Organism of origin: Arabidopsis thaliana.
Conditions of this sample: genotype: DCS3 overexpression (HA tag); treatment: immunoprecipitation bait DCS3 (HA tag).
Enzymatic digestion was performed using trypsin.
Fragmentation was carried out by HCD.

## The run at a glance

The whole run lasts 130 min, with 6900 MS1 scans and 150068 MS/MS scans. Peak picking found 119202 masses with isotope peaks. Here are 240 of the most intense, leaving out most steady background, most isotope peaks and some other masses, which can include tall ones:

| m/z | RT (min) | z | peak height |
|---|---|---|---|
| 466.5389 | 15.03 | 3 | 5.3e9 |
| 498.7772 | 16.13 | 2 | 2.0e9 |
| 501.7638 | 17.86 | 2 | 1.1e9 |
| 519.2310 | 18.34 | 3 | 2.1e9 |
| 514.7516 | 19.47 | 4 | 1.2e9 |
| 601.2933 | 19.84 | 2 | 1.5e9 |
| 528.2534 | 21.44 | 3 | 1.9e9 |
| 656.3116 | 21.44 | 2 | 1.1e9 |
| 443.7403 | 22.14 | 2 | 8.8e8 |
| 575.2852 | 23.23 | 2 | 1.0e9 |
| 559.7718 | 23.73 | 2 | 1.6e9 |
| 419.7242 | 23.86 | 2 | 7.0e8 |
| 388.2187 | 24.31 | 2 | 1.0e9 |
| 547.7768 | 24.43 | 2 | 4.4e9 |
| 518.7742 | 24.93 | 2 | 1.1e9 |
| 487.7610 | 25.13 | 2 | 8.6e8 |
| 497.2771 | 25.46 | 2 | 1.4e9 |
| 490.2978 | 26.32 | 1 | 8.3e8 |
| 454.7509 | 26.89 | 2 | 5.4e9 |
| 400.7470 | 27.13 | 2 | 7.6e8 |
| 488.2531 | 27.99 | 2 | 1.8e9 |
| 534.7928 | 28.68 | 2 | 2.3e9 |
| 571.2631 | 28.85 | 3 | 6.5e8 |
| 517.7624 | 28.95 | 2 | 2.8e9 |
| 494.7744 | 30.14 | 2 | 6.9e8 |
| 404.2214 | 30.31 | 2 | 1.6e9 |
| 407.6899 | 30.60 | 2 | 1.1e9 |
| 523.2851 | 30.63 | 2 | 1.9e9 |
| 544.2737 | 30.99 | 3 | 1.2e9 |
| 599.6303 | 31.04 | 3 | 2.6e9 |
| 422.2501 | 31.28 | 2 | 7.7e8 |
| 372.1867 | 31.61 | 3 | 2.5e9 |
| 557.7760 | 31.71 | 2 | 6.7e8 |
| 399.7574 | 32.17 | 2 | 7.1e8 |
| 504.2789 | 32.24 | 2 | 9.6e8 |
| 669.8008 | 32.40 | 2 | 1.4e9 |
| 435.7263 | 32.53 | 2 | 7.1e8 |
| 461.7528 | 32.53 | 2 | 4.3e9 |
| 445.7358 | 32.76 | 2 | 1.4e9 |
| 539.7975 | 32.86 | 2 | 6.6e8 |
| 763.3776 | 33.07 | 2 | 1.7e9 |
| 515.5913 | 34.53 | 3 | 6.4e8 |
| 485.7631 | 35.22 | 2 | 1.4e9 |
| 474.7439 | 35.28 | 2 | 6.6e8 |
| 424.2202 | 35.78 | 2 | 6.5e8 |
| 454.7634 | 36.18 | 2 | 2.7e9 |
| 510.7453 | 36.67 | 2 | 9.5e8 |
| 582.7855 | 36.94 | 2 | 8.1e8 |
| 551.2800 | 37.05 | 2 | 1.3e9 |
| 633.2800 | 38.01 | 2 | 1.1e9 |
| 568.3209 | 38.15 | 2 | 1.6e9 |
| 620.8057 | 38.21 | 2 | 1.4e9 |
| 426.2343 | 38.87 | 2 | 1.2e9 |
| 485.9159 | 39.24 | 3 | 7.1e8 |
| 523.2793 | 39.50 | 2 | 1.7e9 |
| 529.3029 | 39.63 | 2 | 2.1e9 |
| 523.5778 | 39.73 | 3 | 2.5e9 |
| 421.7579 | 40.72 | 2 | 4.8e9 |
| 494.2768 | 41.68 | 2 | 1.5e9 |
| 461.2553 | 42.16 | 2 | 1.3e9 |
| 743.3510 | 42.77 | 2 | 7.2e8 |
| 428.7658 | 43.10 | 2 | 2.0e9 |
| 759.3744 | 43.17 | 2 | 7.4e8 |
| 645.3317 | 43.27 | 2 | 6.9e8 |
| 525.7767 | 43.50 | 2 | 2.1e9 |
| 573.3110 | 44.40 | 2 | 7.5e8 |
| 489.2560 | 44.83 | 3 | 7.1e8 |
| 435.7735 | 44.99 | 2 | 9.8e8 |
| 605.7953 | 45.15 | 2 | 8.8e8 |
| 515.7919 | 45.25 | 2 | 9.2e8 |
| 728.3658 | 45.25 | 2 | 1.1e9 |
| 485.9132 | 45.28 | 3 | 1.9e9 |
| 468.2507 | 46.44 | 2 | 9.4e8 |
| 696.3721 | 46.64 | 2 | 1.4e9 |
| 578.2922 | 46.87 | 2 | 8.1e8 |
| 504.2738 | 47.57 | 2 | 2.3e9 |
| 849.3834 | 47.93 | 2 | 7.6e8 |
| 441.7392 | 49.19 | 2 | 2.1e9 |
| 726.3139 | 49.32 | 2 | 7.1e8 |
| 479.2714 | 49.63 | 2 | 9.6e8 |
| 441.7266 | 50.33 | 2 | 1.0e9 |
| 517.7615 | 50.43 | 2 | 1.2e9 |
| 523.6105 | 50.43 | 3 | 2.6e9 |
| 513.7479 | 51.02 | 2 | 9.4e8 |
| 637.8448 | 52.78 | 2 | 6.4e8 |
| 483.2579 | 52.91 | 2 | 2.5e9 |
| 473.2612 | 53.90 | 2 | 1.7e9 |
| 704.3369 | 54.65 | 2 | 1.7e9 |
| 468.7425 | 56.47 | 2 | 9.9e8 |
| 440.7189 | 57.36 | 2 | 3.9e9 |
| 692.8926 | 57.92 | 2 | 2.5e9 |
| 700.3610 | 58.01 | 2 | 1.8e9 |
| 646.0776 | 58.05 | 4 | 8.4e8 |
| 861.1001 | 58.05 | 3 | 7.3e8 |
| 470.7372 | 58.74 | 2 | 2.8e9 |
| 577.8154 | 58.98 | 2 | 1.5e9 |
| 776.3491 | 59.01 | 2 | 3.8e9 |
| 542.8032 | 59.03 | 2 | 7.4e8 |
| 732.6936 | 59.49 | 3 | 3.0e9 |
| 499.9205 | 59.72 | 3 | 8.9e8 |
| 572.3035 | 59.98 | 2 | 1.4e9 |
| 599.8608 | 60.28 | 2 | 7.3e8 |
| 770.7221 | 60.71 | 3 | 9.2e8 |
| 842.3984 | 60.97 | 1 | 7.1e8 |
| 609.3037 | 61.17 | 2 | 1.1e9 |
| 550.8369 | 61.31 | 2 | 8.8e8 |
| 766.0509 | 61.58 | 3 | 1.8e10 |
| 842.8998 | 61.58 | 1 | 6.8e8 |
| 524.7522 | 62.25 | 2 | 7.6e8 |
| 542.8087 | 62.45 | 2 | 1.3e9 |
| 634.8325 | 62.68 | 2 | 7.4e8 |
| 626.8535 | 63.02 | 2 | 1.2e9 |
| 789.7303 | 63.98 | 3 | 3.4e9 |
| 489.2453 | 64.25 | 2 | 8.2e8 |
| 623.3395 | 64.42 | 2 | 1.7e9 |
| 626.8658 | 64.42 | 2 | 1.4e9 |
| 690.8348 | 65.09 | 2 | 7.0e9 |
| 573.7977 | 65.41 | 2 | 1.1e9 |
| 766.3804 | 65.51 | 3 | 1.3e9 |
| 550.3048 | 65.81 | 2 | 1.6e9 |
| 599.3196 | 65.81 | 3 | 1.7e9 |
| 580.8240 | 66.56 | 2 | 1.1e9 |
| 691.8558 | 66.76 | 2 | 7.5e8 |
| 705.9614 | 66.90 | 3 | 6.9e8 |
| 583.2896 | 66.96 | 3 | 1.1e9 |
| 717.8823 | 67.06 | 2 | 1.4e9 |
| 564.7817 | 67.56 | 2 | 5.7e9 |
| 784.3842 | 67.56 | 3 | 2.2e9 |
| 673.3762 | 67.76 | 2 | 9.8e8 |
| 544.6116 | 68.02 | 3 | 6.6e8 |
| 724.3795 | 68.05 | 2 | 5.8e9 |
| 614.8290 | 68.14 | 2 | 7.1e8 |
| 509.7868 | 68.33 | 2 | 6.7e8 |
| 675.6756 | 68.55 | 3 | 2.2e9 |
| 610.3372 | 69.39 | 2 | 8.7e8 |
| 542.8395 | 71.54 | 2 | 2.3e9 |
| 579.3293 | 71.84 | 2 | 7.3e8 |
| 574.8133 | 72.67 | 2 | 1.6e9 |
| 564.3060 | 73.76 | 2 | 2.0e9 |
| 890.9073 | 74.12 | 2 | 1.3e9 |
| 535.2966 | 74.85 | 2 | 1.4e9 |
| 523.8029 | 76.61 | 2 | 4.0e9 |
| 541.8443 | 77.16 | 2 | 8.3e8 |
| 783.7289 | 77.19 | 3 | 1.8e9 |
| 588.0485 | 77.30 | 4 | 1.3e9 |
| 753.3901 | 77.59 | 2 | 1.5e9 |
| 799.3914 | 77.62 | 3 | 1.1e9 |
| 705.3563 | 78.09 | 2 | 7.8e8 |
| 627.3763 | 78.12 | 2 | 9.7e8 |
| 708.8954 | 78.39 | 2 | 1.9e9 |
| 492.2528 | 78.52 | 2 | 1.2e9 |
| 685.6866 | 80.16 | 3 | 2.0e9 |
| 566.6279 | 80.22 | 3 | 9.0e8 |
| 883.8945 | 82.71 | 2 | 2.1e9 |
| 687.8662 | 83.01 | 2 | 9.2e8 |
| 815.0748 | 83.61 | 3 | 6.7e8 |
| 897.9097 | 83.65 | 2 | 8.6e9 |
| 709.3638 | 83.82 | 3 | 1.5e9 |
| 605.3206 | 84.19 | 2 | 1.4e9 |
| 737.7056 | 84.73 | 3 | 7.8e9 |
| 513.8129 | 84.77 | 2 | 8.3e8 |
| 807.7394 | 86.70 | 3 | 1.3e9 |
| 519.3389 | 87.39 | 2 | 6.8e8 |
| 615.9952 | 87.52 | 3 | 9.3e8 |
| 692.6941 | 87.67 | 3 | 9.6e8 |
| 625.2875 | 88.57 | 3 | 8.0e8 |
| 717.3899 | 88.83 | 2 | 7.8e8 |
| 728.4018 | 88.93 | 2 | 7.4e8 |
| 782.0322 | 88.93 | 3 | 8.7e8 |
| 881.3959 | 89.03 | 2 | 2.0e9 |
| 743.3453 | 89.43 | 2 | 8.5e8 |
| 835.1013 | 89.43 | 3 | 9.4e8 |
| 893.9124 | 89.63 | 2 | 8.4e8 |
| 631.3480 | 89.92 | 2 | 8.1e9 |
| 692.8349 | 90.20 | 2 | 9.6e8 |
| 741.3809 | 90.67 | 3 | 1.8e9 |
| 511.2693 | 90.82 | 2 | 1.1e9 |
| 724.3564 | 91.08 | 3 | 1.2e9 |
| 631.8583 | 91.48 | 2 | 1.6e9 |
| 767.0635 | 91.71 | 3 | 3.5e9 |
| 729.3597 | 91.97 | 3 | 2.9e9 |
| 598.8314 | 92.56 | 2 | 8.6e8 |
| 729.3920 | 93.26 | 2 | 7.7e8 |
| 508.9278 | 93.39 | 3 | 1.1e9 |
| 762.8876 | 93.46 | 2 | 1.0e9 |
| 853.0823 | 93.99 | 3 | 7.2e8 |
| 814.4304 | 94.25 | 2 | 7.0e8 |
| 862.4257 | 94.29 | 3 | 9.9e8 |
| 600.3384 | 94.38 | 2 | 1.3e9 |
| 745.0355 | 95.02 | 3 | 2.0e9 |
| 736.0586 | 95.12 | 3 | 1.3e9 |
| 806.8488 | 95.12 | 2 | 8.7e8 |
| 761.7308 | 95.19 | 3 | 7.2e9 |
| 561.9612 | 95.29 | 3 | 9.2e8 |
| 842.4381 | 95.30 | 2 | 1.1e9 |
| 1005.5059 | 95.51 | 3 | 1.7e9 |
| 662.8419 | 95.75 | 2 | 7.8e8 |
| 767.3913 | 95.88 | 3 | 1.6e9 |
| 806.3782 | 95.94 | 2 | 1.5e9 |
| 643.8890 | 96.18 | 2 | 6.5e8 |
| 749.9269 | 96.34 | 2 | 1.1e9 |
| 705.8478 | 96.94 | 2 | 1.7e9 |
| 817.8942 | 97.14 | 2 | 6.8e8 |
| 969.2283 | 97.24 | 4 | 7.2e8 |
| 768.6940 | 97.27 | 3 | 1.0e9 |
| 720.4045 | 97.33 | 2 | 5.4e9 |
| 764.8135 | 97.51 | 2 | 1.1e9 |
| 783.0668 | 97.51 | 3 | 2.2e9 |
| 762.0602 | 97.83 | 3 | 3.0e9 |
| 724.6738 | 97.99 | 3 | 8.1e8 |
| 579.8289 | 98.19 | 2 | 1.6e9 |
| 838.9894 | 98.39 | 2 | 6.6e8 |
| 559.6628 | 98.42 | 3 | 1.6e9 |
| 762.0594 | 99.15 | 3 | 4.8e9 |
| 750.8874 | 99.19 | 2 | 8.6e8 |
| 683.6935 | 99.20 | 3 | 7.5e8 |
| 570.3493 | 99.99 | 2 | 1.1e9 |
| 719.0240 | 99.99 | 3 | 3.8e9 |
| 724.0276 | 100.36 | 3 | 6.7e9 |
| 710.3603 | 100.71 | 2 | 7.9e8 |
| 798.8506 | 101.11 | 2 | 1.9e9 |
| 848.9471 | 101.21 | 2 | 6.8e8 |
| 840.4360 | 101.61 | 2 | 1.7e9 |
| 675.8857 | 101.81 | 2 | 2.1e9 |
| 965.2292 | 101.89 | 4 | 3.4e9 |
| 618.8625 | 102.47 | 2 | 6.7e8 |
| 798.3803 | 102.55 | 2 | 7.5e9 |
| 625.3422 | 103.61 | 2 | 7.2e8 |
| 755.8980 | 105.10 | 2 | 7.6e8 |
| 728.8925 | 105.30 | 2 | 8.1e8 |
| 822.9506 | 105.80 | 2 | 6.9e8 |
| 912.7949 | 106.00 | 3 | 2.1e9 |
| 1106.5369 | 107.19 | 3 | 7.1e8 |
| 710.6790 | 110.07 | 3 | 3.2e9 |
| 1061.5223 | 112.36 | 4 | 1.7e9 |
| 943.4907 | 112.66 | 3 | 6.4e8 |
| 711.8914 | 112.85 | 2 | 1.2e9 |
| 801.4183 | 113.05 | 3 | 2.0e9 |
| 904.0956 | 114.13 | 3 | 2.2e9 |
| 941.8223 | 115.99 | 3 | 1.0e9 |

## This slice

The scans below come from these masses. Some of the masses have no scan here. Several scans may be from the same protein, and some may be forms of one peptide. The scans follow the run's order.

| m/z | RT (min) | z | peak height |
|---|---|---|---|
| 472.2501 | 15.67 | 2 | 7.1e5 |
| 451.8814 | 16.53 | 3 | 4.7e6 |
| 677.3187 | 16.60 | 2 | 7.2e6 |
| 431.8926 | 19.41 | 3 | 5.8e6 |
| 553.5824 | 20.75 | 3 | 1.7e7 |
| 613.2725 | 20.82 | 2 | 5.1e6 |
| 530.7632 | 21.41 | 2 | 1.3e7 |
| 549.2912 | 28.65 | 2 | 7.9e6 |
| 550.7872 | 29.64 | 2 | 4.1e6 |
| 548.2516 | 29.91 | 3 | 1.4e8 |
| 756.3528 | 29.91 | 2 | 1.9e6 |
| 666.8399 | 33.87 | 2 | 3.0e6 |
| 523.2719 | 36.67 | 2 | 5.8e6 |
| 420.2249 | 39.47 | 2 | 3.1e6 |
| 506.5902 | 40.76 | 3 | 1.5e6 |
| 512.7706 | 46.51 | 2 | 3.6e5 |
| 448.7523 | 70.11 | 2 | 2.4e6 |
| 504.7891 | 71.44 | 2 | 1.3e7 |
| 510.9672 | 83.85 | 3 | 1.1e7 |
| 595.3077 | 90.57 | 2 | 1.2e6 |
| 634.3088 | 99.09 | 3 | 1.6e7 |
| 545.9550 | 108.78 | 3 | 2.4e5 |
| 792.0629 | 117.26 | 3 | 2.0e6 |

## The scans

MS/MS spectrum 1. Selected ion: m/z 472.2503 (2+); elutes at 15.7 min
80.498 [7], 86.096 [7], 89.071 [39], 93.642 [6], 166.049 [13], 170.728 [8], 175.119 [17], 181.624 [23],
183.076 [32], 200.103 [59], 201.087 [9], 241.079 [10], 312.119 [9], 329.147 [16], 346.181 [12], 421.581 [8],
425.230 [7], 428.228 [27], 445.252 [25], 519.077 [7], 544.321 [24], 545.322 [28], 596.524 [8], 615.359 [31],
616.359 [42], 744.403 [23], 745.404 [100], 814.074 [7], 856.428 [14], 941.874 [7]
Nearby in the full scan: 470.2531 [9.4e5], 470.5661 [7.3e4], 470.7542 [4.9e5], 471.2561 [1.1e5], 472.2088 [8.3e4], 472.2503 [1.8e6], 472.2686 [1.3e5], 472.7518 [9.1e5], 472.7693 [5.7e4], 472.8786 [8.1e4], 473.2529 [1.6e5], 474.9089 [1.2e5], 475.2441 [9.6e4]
Annotation:
175.119,y1 +R
346.181,y3 +NG
445.252,y4 +V
544.321,y5 +V
615.359,y6 +A
744.403,y7 +E
200.103,b2 +AQ
329.147,b3 +E
428.228,y4-NH3
183.076,b2-NH3
312.119,b3-NH3
201.087,EA internal
Shortlist:
1. AQEAVVNGR (99%)
Source protein: ATP synthase gamma chain 1, chloroplastic (ATPC1, Q01908)

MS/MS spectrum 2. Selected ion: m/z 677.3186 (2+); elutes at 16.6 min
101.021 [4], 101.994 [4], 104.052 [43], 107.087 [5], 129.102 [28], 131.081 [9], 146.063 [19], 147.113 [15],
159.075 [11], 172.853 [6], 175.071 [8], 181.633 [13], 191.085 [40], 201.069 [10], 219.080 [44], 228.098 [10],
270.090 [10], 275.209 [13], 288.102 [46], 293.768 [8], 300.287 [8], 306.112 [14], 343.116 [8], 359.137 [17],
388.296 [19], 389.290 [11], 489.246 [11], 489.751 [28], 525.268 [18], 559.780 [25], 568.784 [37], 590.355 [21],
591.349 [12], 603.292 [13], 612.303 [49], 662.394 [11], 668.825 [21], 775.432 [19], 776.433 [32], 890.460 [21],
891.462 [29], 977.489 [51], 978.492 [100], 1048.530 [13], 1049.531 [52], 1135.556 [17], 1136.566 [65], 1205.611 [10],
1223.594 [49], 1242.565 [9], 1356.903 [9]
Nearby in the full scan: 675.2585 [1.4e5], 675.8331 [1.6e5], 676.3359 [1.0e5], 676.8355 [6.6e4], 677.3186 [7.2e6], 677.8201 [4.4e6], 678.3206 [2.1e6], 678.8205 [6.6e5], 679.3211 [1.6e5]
Annotation:
147.113,y1 +K
275.209,y2 +K
388.296,y3 +L
590.355,y5 +SD
775.432,y7 +NA
890.460,y8 +D
977.489,y9 +S
489.246,y9++
1048.530,y10 +A
1135.556,y11 +S
219.080,b2 +MS
306.112,b3 +S
129.102,y1-H2O
603.292,y12-NH3++
201.069,b2-H2O
288.102,b3-H2O
359.137,b4-H2O
191.085,a2
104.052,M immonium
Shortlist:
1. MSSASDNASDLKK (99%)
Source protein: ATP synthase gamma chain 1, chloroplastic (ATPC1, Q01908)

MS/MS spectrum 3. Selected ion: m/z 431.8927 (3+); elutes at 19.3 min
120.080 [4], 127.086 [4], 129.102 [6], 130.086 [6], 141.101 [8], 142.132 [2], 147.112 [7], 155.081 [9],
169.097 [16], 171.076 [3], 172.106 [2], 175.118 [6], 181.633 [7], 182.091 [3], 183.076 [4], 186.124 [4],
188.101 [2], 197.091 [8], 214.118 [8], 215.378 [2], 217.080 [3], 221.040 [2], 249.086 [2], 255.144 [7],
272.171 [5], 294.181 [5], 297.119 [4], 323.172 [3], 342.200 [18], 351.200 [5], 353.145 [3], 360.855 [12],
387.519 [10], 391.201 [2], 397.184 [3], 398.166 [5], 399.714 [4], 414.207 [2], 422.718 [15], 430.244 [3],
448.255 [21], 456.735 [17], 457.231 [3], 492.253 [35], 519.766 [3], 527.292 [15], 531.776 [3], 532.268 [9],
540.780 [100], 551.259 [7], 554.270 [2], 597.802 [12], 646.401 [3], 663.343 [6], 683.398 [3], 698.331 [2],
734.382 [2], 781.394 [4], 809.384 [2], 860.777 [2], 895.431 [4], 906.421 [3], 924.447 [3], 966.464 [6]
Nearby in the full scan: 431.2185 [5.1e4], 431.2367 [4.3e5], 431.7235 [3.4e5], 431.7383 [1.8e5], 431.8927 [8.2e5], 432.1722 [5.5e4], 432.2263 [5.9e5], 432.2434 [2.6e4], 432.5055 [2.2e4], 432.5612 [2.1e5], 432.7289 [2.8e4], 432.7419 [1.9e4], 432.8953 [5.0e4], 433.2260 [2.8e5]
Annotation:
175.118,y1 +R
272.171,y2 +P
172.106,y3++ +A
430.244,y4 +S
527.292,y5 +P
683.398,y6 +R
342.200,y6++
399.714,y7++ +D
456.735,y8++ +N
492.253,y9++ +A
540.780,y10++ +P
360.855,y10+++
597.802,y11++ +N
214.118,b2 +VN
255.144,y2-NH3
781.394,y7-NH3
391.201,y7-NH3++
895.431,y8-NH3
966.464,y9-NH3
531.776,y10-H2O++
532.268,y10-NH3++
197.091,b2-NH3
186.124,a2
141.101,PA-CO internal
169.097,PA internal
397.184,NPAN internal
398.166,PAND internal
554.270,PANDR internal
Shortlist:
1. VNPANDRPSAPR (99%)
Source protein: Glycine-rich RNA-binding protein 2, mitochondrial (RBG2, Q9SVM8)

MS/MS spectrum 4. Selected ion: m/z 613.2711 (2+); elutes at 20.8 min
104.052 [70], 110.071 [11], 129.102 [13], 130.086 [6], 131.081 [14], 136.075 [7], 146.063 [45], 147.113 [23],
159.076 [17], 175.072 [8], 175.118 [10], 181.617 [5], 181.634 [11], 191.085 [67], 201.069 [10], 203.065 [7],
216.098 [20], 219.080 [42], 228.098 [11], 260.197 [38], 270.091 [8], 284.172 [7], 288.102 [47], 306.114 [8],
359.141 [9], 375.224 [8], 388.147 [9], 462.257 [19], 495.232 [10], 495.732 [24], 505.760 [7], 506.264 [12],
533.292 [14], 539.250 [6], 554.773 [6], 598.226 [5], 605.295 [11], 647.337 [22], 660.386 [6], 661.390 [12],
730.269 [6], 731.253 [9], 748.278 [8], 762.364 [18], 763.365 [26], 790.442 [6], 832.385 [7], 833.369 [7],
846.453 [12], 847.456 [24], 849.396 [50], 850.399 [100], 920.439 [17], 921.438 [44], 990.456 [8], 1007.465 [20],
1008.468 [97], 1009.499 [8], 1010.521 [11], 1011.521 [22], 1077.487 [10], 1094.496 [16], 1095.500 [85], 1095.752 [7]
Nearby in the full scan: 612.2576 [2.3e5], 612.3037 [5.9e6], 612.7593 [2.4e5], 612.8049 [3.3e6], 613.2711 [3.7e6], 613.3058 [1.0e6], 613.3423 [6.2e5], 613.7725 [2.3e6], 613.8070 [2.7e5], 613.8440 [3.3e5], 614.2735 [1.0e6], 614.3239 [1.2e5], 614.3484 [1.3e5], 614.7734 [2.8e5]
Relative to scan 2, this peptide measures about 128.09 Da lighter. The peaks in common include scan 2's b2, b3 and y1. Moved by the same mass: that scan's y3 to 260.197 (y2 here), y5 to 462.257 (y4 here), y7 to 647.337 (y6 here), y8 to 762.364 (y7 here), y9 to 849.396 (y8 here).
Annotation:
147.113,y1 +K
260.197,y2 +L
375.224,y3 +D
462.257,y4 +S
533.292,y5 +A
647.337,y6 +N
762.364,y7 +D
849.396,y8 +S
920.439,y9 +A
1007.465,y10 +S
1094.496,y11 +S
219.080,b2 +MS
306.114,b3 +S
129.102,y1-H2O
130.086,y1-NH3
495.232,y10-H2O++
201.069,b2-H2O
288.102,b3-H2O
359.141,b4-H2O
191.085,a2
131.081,SA-CO internal
159.076,SA internal
175.072,SS internal
203.065,SD internal
388.147,ASDN internal
104.052,M immonium
Shortlist:
1. MSSASDNASDLK (99%)
Source protein: ATP synthase gamma chain 1, chloroplastic (ATPC1, Q01908)

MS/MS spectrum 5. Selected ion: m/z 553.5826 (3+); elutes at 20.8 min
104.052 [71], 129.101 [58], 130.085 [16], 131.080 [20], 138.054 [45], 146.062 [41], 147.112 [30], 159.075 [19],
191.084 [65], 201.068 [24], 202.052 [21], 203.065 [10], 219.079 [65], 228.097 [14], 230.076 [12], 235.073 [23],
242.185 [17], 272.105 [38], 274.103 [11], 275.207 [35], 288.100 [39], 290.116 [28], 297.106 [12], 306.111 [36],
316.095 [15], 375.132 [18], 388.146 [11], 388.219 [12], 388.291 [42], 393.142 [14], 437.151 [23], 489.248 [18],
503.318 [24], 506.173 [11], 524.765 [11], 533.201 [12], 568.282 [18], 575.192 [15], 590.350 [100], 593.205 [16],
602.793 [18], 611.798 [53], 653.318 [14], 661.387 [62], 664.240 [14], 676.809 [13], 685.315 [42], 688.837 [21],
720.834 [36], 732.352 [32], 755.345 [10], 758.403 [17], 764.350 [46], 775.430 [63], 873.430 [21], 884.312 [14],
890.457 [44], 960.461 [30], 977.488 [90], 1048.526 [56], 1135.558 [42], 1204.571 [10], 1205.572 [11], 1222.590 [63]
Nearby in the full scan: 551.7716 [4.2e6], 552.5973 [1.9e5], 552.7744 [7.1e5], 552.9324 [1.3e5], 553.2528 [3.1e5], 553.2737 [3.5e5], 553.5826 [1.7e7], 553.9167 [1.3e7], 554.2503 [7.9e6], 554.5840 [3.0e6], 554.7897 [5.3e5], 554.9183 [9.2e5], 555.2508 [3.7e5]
Against scan 2, the neutral mass is about 305.10 Da heavier. The peaks in common include that scan's y3, y5, y7, y8, y9, y9++, y10 and y11.
Annotation:
147.112,y1 +K
275.207,y2 +K
388.291,y3 +L
503.318,y4 +D
590.350,y5 +S
661.387,y6 +A
775.430,y7 +N
388.219,y7++
890.457,y8 +D
977.488,y9 +S
489.248,y9++
1048.526,y10 +A
524.765,y10++
1135.558,y11 +S
568.282,y11++
1222.590,y12 +S
611.798,y12++
685.315,y13++ +M[Oxidation]
720.834,y14++ +A
764.350,y15++ +S
219.079,b2 +MS
290.116,b3 +A
437.151,b4 +M[Oxidation]
884.312,b9
129.101,y1-H2O
130.085,y1-NH3
758.403,y7-NH3
873.430,y8-NH3
960.461,y9-NH3
1204.571,y12-H2O
1205.572,y12-NH3
602.793,y12-H2O++
653.318,y13-CH4SO++
676.809,y13-NH3++
688.837,y14-CH4SO++
732.352,y15-CH4SO++
755.345,y15-H2O++
201.068,b2-H2O
272.105,b3-H2O
506.173,b5-H2O
593.205,b6-H2O
664.240,b7-H2O
191.084,a2
131.080,SA-CO internal
159.075,SA internal
203.065,SD internal
230.076,DN internal
235.073,M[Oxidation]S internal
242.185,LK internal
274.103,ASD internal
288.100,SAM[Oxidation]-H2O internal
306.111,SAM[Oxidation] internal
388.146,ASDN internal
393.142,SAM[Oxidation]S internal
104.052,M immonium
Shortlist:
1. MSAM[Oxidation]SSASDNASDLKK (99%)
Source protein: ATP synthase gamma chain 1, chloroplastic (ATPC1, Q01908)

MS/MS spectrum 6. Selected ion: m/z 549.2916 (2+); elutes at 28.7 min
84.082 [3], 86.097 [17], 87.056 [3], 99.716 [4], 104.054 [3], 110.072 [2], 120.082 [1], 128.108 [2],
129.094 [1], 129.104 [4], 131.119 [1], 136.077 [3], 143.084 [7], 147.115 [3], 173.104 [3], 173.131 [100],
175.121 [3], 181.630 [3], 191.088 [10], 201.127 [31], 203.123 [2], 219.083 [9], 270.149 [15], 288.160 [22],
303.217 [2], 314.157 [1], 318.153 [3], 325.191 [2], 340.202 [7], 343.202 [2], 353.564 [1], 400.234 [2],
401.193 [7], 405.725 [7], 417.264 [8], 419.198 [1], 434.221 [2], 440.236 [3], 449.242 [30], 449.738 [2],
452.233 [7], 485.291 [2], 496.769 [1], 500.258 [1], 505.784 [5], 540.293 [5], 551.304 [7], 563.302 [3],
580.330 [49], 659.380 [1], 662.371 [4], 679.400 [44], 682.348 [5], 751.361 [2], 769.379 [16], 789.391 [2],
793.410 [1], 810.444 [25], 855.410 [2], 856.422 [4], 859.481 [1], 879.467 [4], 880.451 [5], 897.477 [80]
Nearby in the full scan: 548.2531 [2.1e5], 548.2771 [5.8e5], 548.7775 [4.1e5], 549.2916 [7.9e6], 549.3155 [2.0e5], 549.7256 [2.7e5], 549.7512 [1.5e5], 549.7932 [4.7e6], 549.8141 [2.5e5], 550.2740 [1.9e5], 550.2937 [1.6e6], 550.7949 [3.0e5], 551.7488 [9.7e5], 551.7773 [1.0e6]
Annotation:
147.115,y1 +K
303.217,y2 +R
417.264,y3 +N
580.330,y4 +Y
679.400,y5 +V
340.202,y5++
810.444,y6 +M
405.725,y6++
897.477,y7 +S
449.242,y7++
505.784,y8++ +L
201.127,b2 +SL
288.160,b3 +S
419.198,b4 +M
129.104,y1-H2O
400.234,y3-NH3
563.302,y4-NH3
662.371,y5-NH3
793.410,y6-NH3
879.467,y7-H2O
880.451,y7-NH3
440.236,y7-H2O++
270.149,b3-H2O
401.193,b4-H2O
500.258,b5-H2O
173.131,a2
540.293,prec-H2O++
191.088,SM-CO internal
219.083,SM internal
318.153,SMV internal
434.221,YNR internal
84.082,K-NH3 immonium
86.097,L/I immonium
87.056,N immonium
104.054,M immonium
136.077,Y immonium
Shortlist:
1. SLSMVYNRK (99%)
Source protein: ATP synthase gamma chain 1, chloroplastic (ATPC1, Q01908)

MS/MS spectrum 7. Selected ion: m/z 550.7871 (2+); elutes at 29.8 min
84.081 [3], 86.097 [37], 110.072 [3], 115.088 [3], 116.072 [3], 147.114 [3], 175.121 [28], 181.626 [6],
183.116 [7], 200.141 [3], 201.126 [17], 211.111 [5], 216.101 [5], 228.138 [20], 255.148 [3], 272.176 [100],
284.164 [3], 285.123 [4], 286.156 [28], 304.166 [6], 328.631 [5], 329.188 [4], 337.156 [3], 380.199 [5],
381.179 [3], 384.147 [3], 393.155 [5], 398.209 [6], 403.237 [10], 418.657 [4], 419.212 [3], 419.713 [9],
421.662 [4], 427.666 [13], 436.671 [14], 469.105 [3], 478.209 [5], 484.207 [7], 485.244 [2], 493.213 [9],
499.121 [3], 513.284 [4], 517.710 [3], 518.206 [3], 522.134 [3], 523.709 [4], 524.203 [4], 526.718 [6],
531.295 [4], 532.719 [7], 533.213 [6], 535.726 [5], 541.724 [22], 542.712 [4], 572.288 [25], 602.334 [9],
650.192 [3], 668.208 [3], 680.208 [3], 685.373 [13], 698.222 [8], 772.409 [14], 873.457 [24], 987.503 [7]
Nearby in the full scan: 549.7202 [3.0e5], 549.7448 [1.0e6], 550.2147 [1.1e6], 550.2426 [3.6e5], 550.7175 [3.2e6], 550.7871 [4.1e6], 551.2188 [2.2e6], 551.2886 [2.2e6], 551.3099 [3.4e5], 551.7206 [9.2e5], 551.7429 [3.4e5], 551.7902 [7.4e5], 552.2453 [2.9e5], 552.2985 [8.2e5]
Annotation:
175.121,y1 +R
272.176,y2 +P
572.288,y5 +GQD
685.373,y6 +I
772.409,y7 +S
873.457,y8 +T
987.503,y9 +N
228.138,b2 +IN
329.188,b3 +T
255.148,y2-NH3
485.244,y9-H2O++
211.111,b2-NH3
398.209,b4-H2O
200.141,a2
183.116,SI-H2O internal
201.126,SI internal
216.101,NT internal
86.097,L/I immonium
Shortlist:
1. INTSIGQDPR (99%)
Source protein: Myosin-5 (XI-1, Q39160)

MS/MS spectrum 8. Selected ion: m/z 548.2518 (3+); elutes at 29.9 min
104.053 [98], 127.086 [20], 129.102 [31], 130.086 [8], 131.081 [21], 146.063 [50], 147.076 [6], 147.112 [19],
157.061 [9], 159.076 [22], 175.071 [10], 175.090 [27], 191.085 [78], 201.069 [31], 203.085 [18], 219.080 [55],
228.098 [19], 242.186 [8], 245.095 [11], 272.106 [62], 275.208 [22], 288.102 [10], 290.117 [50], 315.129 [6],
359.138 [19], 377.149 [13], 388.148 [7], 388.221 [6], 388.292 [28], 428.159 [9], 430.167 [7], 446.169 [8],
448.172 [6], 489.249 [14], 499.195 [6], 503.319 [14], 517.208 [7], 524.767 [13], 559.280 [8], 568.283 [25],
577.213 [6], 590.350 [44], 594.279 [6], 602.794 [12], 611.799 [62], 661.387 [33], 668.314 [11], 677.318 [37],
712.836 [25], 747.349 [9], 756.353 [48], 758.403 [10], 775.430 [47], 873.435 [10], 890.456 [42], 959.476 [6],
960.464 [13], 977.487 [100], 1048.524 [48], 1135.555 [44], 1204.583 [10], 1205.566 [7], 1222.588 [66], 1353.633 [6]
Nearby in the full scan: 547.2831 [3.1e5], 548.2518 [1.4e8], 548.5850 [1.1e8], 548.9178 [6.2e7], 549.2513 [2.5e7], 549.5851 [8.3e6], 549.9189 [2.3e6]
Against scan 5, the neutral mass is about 15.99 Da lighter. The peaks in common include that scan's y9, y9++, y10, y10++, y11, y11++, y12 and y12++. Shifted by that mass, divided by the ion's charge: scan 5's y13++ to 677.318, y14++ to 712.836, y15++ to 756.353.
Annotation:
147.112,y1 +K
275.208,y2 +K
388.292,y3 +L
503.319,y4 +D
590.350,y5 +S
661.387,y6 +A
775.430,y7 +N
388.221,y7++
890.456,y8 +D
977.487,y9 +S
489.249,y9++
1048.524,y10 +A
524.767,y10++
1135.555,y11 +S
568.283,y11++
1222.588,y12 +S
611.799,y12++
1353.633,y13 +M
677.318,y13++
712.836,y14++ +A
756.353,y15++ +S
219.080,b2 +MS
290.117,b3 +A
129.102,y1-H2O
130.086,y1-NH3
758.403,y7-NH3
873.435,y8-NH3
959.476,y9-H2O
960.464,y9-NH3
559.280,y11-H2O++
1204.583,y12-H2O
1205.566,y12-NH3
602.794,y12-H2O++
668.314,y13-H2O++
747.349,y15-H2O++
201.069,b2-H2O
272.106,b3-H2O
577.213,b6-H2O
191.085,a2
131.081,SA-CO internal
147.076,SS-CO internal
157.061,SS-H2O internal
159.076,SA internal
175.071,SS internal
175.090,AM-CO internal
203.085,AM internal
242.186,LK internal
377.149,SAMS internal
388.148,ASDN internal
104.053,M immonium
Shortlist:
1. MSAMSSASDNASDLKK (99%)
Source protein: ATP synthase gamma chain 1, chloroplastic (ATPC1, Q01908)

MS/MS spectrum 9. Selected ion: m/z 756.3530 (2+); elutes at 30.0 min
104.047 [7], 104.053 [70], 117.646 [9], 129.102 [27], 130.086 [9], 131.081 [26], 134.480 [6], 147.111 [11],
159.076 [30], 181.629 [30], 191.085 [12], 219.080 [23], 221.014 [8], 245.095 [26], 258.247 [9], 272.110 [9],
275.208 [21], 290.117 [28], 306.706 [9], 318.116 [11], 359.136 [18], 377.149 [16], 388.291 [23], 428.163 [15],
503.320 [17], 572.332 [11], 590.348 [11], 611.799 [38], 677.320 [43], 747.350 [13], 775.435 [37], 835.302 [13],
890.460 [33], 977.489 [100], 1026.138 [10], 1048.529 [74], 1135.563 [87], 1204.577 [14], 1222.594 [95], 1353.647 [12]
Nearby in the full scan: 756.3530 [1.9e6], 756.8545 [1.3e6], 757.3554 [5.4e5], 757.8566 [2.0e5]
Compared with scan 8, this peptide measures about 131.04 Da lighter. The two peak together, so the shorter may have broken off the longer in the ion source. The peaks in common include scan 8's y8, y9, y10, y11, y12, y12++, y13 and y13++. Shifted by that mass: scan 8's b3 to 159.076 (b2 here).
Annotation:
147.111,y1 +K
275.208,y2 +K
388.291,y3 +L
503.320,y4 +D
590.348,y5 +S
775.435,y7 +NA
890.460,y8 +D
977.489,y9 +S
1048.529,y10 +A
1135.563,y11 +S
1222.594,y12 +S
611.799,y12++
1353.647,y13 +M
677.320,y13++
159.076,b2 +SA
290.117,b3 +M
377.149,b4 +S
129.102,y1-H2O
130.086,y1-NH3
1204.577,y12-H2O
272.110,b3-H2O
359.136,b4-H2O
131.081,a2
747.350,prec-H2O++
191.085,MS-CO internal
219.080,MS internal
104.053,M immonium
Shortlist:
1. SAMSSASDNASDLKK (99%)
Source protein: ATP synthase gamma chain 1, chloroplastic (ATPC1, Q01908)

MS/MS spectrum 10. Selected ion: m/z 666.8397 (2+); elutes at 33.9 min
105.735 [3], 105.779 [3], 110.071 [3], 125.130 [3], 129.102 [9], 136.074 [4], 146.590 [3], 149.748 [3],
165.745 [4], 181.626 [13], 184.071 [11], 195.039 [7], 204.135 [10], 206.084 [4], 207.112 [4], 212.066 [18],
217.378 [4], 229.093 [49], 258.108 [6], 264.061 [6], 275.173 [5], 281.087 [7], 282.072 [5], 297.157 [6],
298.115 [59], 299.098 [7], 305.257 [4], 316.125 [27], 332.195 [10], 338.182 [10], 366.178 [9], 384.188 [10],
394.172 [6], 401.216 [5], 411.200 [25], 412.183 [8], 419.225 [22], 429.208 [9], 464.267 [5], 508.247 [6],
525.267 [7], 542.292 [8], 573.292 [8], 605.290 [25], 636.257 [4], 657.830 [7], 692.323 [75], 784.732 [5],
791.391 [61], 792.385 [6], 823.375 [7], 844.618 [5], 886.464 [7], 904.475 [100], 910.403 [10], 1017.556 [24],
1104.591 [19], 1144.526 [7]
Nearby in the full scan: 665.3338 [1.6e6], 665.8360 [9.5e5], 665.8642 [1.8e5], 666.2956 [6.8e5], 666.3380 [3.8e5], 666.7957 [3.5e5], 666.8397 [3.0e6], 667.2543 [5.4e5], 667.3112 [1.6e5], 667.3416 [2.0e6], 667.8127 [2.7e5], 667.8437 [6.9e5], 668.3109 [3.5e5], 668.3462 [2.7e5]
Annotation:
204.135,y2 +GK
275.173,y3 +A
332.195,y4 +G
419.225,y5 +S
605.290,y7 +GE
692.323,y8 +S
791.391,y9 +V
904.475,y10 +L
1017.556,y11 +I
1104.591,y12 +S
229.093,b2 +NN
316.125,b3 +S
429.208,b4 +I
542.292,b5 +L
129.102,y1-H2O
401.216,y5-H2O
886.464,y10-H2O
212.066,b2-NH3
298.115,b3-H2O
299.098,b3-NH3
411.200,b4-H2O
412.183,b4-NH3
525.267,b5-NH3
Shortlist:
1. NNSILVSGESGAGK (99%)
Source protein: Myosin-5 (XI-1, Q39160)

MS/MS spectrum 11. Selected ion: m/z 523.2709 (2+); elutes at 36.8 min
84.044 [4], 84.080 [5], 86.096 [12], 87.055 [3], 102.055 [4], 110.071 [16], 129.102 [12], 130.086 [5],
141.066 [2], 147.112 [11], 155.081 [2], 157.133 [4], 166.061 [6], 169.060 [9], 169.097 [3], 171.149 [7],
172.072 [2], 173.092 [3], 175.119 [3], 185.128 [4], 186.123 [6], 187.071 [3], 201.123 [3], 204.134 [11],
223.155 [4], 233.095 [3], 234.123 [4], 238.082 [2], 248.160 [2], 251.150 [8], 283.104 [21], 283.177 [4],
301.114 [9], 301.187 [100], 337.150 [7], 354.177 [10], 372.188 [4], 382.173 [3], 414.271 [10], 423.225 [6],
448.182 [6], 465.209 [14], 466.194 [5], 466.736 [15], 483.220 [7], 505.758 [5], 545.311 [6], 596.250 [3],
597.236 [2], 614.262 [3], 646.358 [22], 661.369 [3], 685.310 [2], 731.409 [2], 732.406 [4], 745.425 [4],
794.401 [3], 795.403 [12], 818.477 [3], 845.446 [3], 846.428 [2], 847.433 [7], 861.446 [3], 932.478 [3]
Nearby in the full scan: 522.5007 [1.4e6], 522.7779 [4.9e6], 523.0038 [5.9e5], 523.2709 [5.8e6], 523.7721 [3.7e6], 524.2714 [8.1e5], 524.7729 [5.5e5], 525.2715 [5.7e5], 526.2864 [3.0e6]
Annotation:
147.112,y1 +K
204.134,y2 +G
301.187,y3 +P
414.271,y4 +I
545.311,y5 +M
646.358,y6 +T
745.425,y7 +V
187.071,b2 +EG
301.114,b3 +N
129.102,y1-H2O
130.086,y1-NH3
186.123,y2-H2O
283.177,y3-H2O
169.060,b2-H2O
283.104,b3-H2O
382.173,b4-H2O
483.220,b5-H2O
614.262,b6-H2O
102.055,a1
155.081,PG internal
172.072,GN internal
201.123,VT internal
233.095,TM internal
372.188,GNVT internal
84.044,E-H2O immonium
84.080,K-NH3 immonium
86.096,L/I immonium
87.055,N immonium
Shortlist:
1. EGNVTMIPGK (99%)
Source protein: Uncharacterized protein AT4g32930 (At4g32930, O82636)

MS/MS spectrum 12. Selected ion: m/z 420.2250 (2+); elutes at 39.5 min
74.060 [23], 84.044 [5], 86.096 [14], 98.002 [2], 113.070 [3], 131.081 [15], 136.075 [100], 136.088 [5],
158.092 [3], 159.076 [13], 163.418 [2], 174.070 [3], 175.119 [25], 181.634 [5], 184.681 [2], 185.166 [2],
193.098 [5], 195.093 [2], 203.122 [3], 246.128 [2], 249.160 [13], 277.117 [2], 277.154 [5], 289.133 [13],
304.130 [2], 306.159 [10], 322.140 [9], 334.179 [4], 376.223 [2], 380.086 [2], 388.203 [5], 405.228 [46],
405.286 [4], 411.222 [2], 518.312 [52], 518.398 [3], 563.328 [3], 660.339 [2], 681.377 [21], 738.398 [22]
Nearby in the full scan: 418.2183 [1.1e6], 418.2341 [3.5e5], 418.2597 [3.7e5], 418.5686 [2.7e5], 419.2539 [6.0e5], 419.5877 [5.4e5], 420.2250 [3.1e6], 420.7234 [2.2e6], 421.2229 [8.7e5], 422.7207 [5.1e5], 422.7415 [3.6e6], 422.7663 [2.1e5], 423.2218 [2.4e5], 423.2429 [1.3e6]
Annotation:
175.119,y1 +R
306.159,y2 +M
405.228,y3 +V
518.312,y4 +I
681.377,y5 +Y
738.398,y6 +G
159.076,b2 +TG
322.140,b3 +Y
158.092,y1-NH3
289.133,y2-NH3
388.203,y3-NH3
304.130,b3-H2O
74.060,a1
131.081,a2
411.222,prec-H2O++
249.160,YI-CO internal
277.154,YI internal
334.179,GYI internal
376.223,YIV internal
86.096,L/I immonium
136.075,Y immonium
Shortlist:
1. TGYIVMR (99%)
Source protein: Putative DUF21 domain-containing protein At3g13070, chloroplastic (CBSDUFCH1, Q9LK65) (or a close relative)

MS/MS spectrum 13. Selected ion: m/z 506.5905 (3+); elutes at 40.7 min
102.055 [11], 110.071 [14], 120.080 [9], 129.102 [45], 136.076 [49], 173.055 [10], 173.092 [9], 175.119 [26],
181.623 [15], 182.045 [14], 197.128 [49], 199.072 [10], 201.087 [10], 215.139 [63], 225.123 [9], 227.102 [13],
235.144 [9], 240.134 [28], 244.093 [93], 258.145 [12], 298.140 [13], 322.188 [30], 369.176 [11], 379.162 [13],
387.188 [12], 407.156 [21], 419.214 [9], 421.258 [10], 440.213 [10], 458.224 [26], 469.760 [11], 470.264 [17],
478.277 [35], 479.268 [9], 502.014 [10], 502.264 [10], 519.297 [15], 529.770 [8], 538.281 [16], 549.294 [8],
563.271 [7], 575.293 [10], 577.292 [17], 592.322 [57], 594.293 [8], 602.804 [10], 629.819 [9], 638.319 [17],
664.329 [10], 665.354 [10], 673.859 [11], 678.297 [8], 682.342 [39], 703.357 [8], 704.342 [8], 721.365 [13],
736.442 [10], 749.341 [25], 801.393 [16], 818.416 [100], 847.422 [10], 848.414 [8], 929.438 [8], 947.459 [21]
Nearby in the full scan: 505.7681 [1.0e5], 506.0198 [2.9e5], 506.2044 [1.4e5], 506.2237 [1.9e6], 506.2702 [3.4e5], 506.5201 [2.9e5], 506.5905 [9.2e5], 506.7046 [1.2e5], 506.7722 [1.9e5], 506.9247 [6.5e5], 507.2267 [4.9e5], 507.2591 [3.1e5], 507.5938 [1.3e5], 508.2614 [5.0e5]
Annotation:
175.119,y1 +R
322.188,y2 +F
421.258,y3 +V
478.277,y4 +G
592.322,y5 +N
721.365,y6 +E
818.416,y7 +P
947.459,y8 +E
538.281,y9++ +K
602.804,y10++ +E
638.319,y11++ +A
575.293,y5-NH3
703.357,y6-H2O
704.342,y6-NH3
801.393,y7-NH3
529.770,y9-NH3++
594.293,y10-NH3++
225.123,b2-H2O
682.342,b6-H2O
102.055,a1
215.139,a2
173.092,AE-CO internal
201.087,AE internal
227.102,EP internal
240.134,EK-H2O internal
244.093,EN internal
258.145,EK internal
369.176,EKE-H2O internal
387.188,EKE internal
458.224,AEKE internal
120.080,F immonium
Shortlist:
1. ELAEKEPENGVFR (99%)
Source protein: Putative DUF21 domain-containing protein At3g13070, chloroplastic (CBSDUFCH1, Q9LK65) (or a close relative)

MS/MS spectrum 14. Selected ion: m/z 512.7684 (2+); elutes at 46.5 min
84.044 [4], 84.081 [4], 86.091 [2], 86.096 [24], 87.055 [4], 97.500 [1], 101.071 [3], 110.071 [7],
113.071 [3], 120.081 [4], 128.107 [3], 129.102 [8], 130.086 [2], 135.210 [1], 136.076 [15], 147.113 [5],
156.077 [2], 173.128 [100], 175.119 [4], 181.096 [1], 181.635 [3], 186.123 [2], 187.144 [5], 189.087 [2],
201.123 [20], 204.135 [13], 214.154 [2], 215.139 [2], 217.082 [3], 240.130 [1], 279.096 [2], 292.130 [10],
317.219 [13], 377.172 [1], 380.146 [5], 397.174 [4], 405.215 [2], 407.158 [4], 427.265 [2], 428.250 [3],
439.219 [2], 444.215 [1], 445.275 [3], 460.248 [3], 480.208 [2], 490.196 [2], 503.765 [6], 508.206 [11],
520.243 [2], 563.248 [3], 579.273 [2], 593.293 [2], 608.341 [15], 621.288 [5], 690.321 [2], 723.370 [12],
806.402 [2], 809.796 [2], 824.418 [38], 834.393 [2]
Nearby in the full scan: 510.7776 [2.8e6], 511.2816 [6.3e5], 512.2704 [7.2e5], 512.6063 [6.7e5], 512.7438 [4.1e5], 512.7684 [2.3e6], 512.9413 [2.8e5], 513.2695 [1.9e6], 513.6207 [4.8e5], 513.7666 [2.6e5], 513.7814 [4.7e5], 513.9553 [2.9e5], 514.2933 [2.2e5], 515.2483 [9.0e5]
Annotation:
147.113,y1 +K
204.135,y2 +G
317.219,y3 +I
445.275,y4 +Q
608.341,y5 +Y
723.370,y6 +D
824.418,y7 +T
201.123,b2 +SL
129.102,y1-H2O
130.086,y1-NH3
186.123,y2-H2O
427.265,y4-H2O
428.250,y4-NH3
806.402,y7-H2O
460.248,y8-H2O++
173.128,a2
503.765,prec-H2O++
187.144,LT-CO internal
189.087,TD-CO internal
215.139,LT internal
217.082,TD internal
279.096,DY internal
292.130,YQ internal
380.146,TDY internal
405.215,YQI internal
407.158,DYQ internal
508.206,TDYQ internal
520.243,DYQI internal
84.044,Q-NH3 immonium
84.081,K-NH3 immonium
86.096,L/I immonium
101.071,Q immonium
136.076,Y immonium
Shortlist:
1. SLTDYQIGK (99%)
Source protein: Myosin-5 (XI-1, Q39160)

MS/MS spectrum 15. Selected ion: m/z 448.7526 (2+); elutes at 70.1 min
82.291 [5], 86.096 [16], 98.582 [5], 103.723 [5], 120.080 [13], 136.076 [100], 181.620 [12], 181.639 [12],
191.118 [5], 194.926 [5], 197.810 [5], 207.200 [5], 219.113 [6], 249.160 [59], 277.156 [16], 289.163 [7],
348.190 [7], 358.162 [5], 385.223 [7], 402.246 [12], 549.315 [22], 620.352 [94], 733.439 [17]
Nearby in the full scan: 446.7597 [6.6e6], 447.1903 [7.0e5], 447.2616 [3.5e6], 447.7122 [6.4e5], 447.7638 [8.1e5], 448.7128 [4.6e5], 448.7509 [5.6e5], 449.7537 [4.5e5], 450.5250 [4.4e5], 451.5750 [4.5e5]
Annotation:
289.163,y3 +GGR
402.246,y4 +L
549.315,y5 +F
620.352,y6 +A
733.439,y7 +L
277.156,b2 +YL
348.190,b3 +A
385.223,y4-NH3
249.160,a2
191.118,AF-CO internal
219.113,AF internal
86.096,L/I immonium
120.080,F immonium
136.076,Y immonium
Shortlist:
1. YLAFLGGR (99%)
Source protein: Myosin-5 (XI-1, Q39160)

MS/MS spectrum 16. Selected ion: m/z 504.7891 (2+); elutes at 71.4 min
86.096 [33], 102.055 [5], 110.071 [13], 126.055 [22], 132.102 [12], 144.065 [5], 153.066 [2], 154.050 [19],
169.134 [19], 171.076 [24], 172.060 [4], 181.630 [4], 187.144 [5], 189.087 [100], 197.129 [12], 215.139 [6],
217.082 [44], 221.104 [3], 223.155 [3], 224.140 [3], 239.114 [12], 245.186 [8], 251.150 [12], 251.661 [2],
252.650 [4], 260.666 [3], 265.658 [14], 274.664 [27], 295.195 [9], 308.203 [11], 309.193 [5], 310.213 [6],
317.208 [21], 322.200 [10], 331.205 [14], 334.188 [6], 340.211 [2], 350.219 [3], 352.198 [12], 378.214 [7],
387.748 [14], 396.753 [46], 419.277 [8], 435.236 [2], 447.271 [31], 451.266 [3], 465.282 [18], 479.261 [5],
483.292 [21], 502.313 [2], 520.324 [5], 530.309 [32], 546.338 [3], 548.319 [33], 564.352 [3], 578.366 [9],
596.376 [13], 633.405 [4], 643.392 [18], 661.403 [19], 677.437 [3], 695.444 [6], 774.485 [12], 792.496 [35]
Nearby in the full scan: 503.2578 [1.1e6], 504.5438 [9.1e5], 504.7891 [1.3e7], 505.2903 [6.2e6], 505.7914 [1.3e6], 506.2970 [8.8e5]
Annotation:
132.102,y1 +L
245.186,y2 +L
483.292,y4 +HT
596.376,y5 +I
695.444,y6 +V
792.496,y7 +P
396.753,y7++
217.082,b2 +SE
465.282,y4-H2O
578.366,y5-H2O
677.437,y6-H2O
774.485,y7-H2O
387.748,y7-H2O++
189.087,a2
169.134,PV-CO internal
187.144,TL-CO internal
197.129,PV internal
215.139,TL internal
221.104,HT-H2O internal
223.155,IH-CO internal
239.114,HT internal
251.150,IH internal
310.213,PVI internal
334.188,IHT-H2O internal
350.219,VIH internal
352.198,IHT internal
447.271,PVIH internal
451.266,VIHT internal
548.319,PVIHT internal
661.403,PVIHTL internal
86.096,L/I immonium
102.055,E immonium
110.071,H immonium
Shortlist:
1. SEPVIHTLL (99%)
Source protein: ATP synthase gamma chain 1, chloroplastic (ATPC1, Q01908)

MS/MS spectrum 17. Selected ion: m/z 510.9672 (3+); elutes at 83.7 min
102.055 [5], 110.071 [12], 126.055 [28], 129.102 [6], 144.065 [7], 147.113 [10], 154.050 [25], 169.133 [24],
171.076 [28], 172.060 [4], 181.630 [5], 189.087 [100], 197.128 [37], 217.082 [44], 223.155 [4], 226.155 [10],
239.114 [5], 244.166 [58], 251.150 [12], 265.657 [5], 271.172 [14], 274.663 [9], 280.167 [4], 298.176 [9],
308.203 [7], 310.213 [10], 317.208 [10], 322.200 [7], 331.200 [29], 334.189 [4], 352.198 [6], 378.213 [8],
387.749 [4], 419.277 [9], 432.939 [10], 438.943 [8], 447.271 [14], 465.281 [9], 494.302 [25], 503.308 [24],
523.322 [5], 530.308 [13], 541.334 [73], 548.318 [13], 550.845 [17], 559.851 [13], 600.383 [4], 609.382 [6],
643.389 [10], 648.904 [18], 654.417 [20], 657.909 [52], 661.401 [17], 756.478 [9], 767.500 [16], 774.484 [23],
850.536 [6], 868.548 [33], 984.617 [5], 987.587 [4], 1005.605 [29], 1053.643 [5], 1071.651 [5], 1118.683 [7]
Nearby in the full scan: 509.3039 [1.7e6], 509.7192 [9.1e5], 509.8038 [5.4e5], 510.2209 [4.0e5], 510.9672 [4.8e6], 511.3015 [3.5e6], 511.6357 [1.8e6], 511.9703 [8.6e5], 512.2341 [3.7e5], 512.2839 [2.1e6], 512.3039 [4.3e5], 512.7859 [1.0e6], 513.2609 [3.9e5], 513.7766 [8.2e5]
Against scan 16, this peptide measures about 522.32 Da heavier. The peaks in common include scan 16's b2. Moved by the same mass, divided by the ion's charge: that scan's y1 to 654.417 (y6 here), y2 to 767.500 (y7 here), y4 to 1005.605 (y9 here), y5 to 1118.683 (y10 here), y7++ to 657.909 (y12++ here).
Annotation:
147.113,y1 +K
244.166,y2 +P
331.200,y3 +S
541.334,y5 +PL
271.172,y5++
654.417,y6 +L
767.500,y7 +L
868.548,y8 +T
1005.605,y9 +H
503.308,y9++
1118.683,y10 +I
559.851,y10++
609.382,y11++ +V
657.909,y12++ +P
438.943,y12+++
217.082,b2 +SE
129.102,y1-H2O
226.155,y2-H2O
523.322,y5-H2O
850.536,y8-H2O
987.587,y9-H2O
494.302,y9-H2O++
550.845,y10-H2O++
600.383,y11-H2O++
648.904,y12-H2O++
189.087,a2
169.133,PV-CO internal
197.128,PV internal
223.155,IH-CO internal
239.114,HT internal
251.150,IH internal
280.167,PLS-H2O internal
298.176,PLS internal
310.213,PVI internal
334.189,IHT-H2O internal
352.198,IHT internal
447.271,PVIH internal
465.281,IHTL internal
548.318,PVIHT internal
661.401,PVIHTL internal
102.055,E immonium
110.071,H immonium
Shortlist:
1. SEPVIHTLLPLSPK (99%)
Source protein: ATP synthase gamma chain 1, chloroplastic (ATPC1, Q01908)

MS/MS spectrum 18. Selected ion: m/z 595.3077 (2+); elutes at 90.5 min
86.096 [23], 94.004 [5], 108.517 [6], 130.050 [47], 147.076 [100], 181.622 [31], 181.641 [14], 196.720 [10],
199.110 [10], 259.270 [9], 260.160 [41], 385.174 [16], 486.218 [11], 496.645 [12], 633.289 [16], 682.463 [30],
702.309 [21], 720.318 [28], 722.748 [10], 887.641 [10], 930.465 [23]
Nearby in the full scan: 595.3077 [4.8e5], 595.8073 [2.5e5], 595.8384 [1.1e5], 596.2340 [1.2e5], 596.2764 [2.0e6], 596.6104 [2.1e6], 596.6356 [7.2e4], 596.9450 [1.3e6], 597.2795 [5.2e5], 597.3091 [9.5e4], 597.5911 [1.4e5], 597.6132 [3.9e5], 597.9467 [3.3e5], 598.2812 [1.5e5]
Annotation:
147.076,y1 +Q
260.160,y2 +L
199.110,b2 +TP
486.218,b5 +TAD
633.289,b6 +F
720.318,b7 +S
930.465,b9 +PI
130.050,y1-NH3
702.309,b7-H2O
385.174,PTAD internal
86.096,L/I immonium
Shortlist:
1. TPTADFSPILQ (99%)
Source protein: ATP synthase gamma chain 1, chloroplastic (ATPC1, Q01908)

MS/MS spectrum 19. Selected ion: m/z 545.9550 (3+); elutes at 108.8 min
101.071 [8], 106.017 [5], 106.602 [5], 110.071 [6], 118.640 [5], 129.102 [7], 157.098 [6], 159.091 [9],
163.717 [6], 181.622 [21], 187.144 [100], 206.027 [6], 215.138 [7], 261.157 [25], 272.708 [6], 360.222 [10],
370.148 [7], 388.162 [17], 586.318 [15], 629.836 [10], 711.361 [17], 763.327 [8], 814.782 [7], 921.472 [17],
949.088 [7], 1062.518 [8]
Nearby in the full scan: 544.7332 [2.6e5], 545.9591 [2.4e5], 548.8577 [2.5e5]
Annotation:
261.157,y2 +NK
360.222,y3 +V
921.472,y7
586.318,y9++ +HL
629.836,y10++ +S
711.361,y11++ +Y
215.138,b2 +TI
129.102,y1-H2O
187.144,a2
370.148,YSH-H2O internal
388.162,YSH internal
110.071,H immonium
159.091,W immonium
Shortlist:
1. TIYSHLFDWIVNK (95%)
Source protein: Myosin-5 (XI-1, Q39160)

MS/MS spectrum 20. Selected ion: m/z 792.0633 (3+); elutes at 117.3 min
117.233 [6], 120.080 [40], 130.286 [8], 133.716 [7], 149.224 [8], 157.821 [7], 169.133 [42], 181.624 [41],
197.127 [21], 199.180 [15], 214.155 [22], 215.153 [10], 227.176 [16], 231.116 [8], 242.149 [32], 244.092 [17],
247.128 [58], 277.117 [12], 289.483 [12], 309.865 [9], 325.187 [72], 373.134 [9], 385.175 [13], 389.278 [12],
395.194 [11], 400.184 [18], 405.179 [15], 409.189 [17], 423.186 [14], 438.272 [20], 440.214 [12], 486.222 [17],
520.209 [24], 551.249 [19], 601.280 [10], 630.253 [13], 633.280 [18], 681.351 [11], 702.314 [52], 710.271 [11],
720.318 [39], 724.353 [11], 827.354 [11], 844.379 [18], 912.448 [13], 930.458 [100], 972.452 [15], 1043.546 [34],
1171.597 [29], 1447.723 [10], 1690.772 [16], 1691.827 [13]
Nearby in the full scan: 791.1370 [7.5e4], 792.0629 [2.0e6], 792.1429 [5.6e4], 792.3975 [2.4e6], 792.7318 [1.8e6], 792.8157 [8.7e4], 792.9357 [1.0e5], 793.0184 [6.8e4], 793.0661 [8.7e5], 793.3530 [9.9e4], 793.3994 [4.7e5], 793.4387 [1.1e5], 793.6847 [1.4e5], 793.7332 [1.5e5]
Against scan 18, the neutral mass is about 1184.57 Da heavier. The peaks in common include that scan's b5, b6, b7 and b9.
Annotation:
247.128,y2 +LD
486.222,b5
633.280,b6 +F
720.318,b7 +S
930.458,b9 +PI
1043.546,b10 +L
1171.597,b11 +Q
1447.723,b13 +FE
1690.772,b15 +QD
702.314,b7-H2O
912.448,b9-H2O
325.187,PVQ internal
373.134,EQD internal
405.179,QFE internal
438.272,PVQI internal
440.214,QDPV internal
120.080,F immonium
Shortlist:
1. TPTADFSPILQFEQDPVQILD (90%)
Source protein: ATP synthase gamma chain 1, chloroplastic (ATPC1, Q01908)

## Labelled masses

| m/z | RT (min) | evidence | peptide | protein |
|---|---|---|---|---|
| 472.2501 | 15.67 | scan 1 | AQEAVVNGR | ATPC1 |
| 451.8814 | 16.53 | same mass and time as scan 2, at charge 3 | MSSASDNASDLKK | ATPC1 |
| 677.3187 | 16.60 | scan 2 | MSSASDNASDLKK | ATPC1 |
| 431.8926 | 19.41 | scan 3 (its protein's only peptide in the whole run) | VNPANDRPSAPR | RBG2 (rests on one peptide) |
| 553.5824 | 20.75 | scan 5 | MSAM[Oxidation]SSASDNASDLKK | ATPC1 |
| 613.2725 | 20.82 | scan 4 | MSSASDNASDLK | ATPC1 |
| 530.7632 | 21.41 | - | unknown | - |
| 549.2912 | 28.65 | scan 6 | SLSMVYNRK | ATPC1 |
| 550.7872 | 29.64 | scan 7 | INTSIGQDPR | XI-1 |
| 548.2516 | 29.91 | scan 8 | MSAMSSASDNASDLKK | ATPC1 |
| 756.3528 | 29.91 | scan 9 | SAMSSASDNASDLKK | ATPC1 |
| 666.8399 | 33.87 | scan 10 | NNSILVSGESGAGK | XI-1 |
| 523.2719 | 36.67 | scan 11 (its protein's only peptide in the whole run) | EGNVTMIPGK | Uncharacterized protein AT4g32930 (O82636) (rests on one peptide) |
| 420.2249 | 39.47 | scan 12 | TGYIVMR | CBSDUFCH1 (or a close relative) |
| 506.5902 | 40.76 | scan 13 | ELAEKEPENGVFR | CBSDUFCH1 (or a close relative) |
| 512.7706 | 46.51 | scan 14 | SLTDYQIGK | XI-1 |
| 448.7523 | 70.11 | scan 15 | YLAFLGGR | XI-1 |
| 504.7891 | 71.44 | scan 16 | SEPVIHTLL | ATPC1 |
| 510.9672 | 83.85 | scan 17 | SEPVIHTLLPLSPK | ATPC1 |
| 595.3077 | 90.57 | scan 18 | TPTADFSPILQ | ATPC1 |
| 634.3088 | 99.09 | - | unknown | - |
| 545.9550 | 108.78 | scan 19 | TIYSHLFDWIVNK | XI-1 |
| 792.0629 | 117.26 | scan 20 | TPTADFSPILQFEQDPVQILD | ATPC1 |

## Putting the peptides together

- Scans 1, 2, 4, 5, 6, 8, 9, 16, 17, 18 and 20: 10 peptides of ATP synthase gamma chain 1, chloroplastic (ATPC1, Q01908). These scans cover residues 84-92, 232-245, 282-302 and 329-353 of its 373 residues.
- Scans 7, 10, 14, 15 and 19: 5 peptides of Myosin-5 (XI-1, Q39160). These scans cover residues 146-159, 169-176, 400-422 and 703-711 of its 1520 residues.
- Scans 12 and 13: 2 peptides of Putative DUF21 domain-containing protein At3g13070, chloroplastic (CBSDUFCH1, Q9LK65). These scans cover residues 192-204 and 495-501 of its 661 residues. Each could also come from a close relative.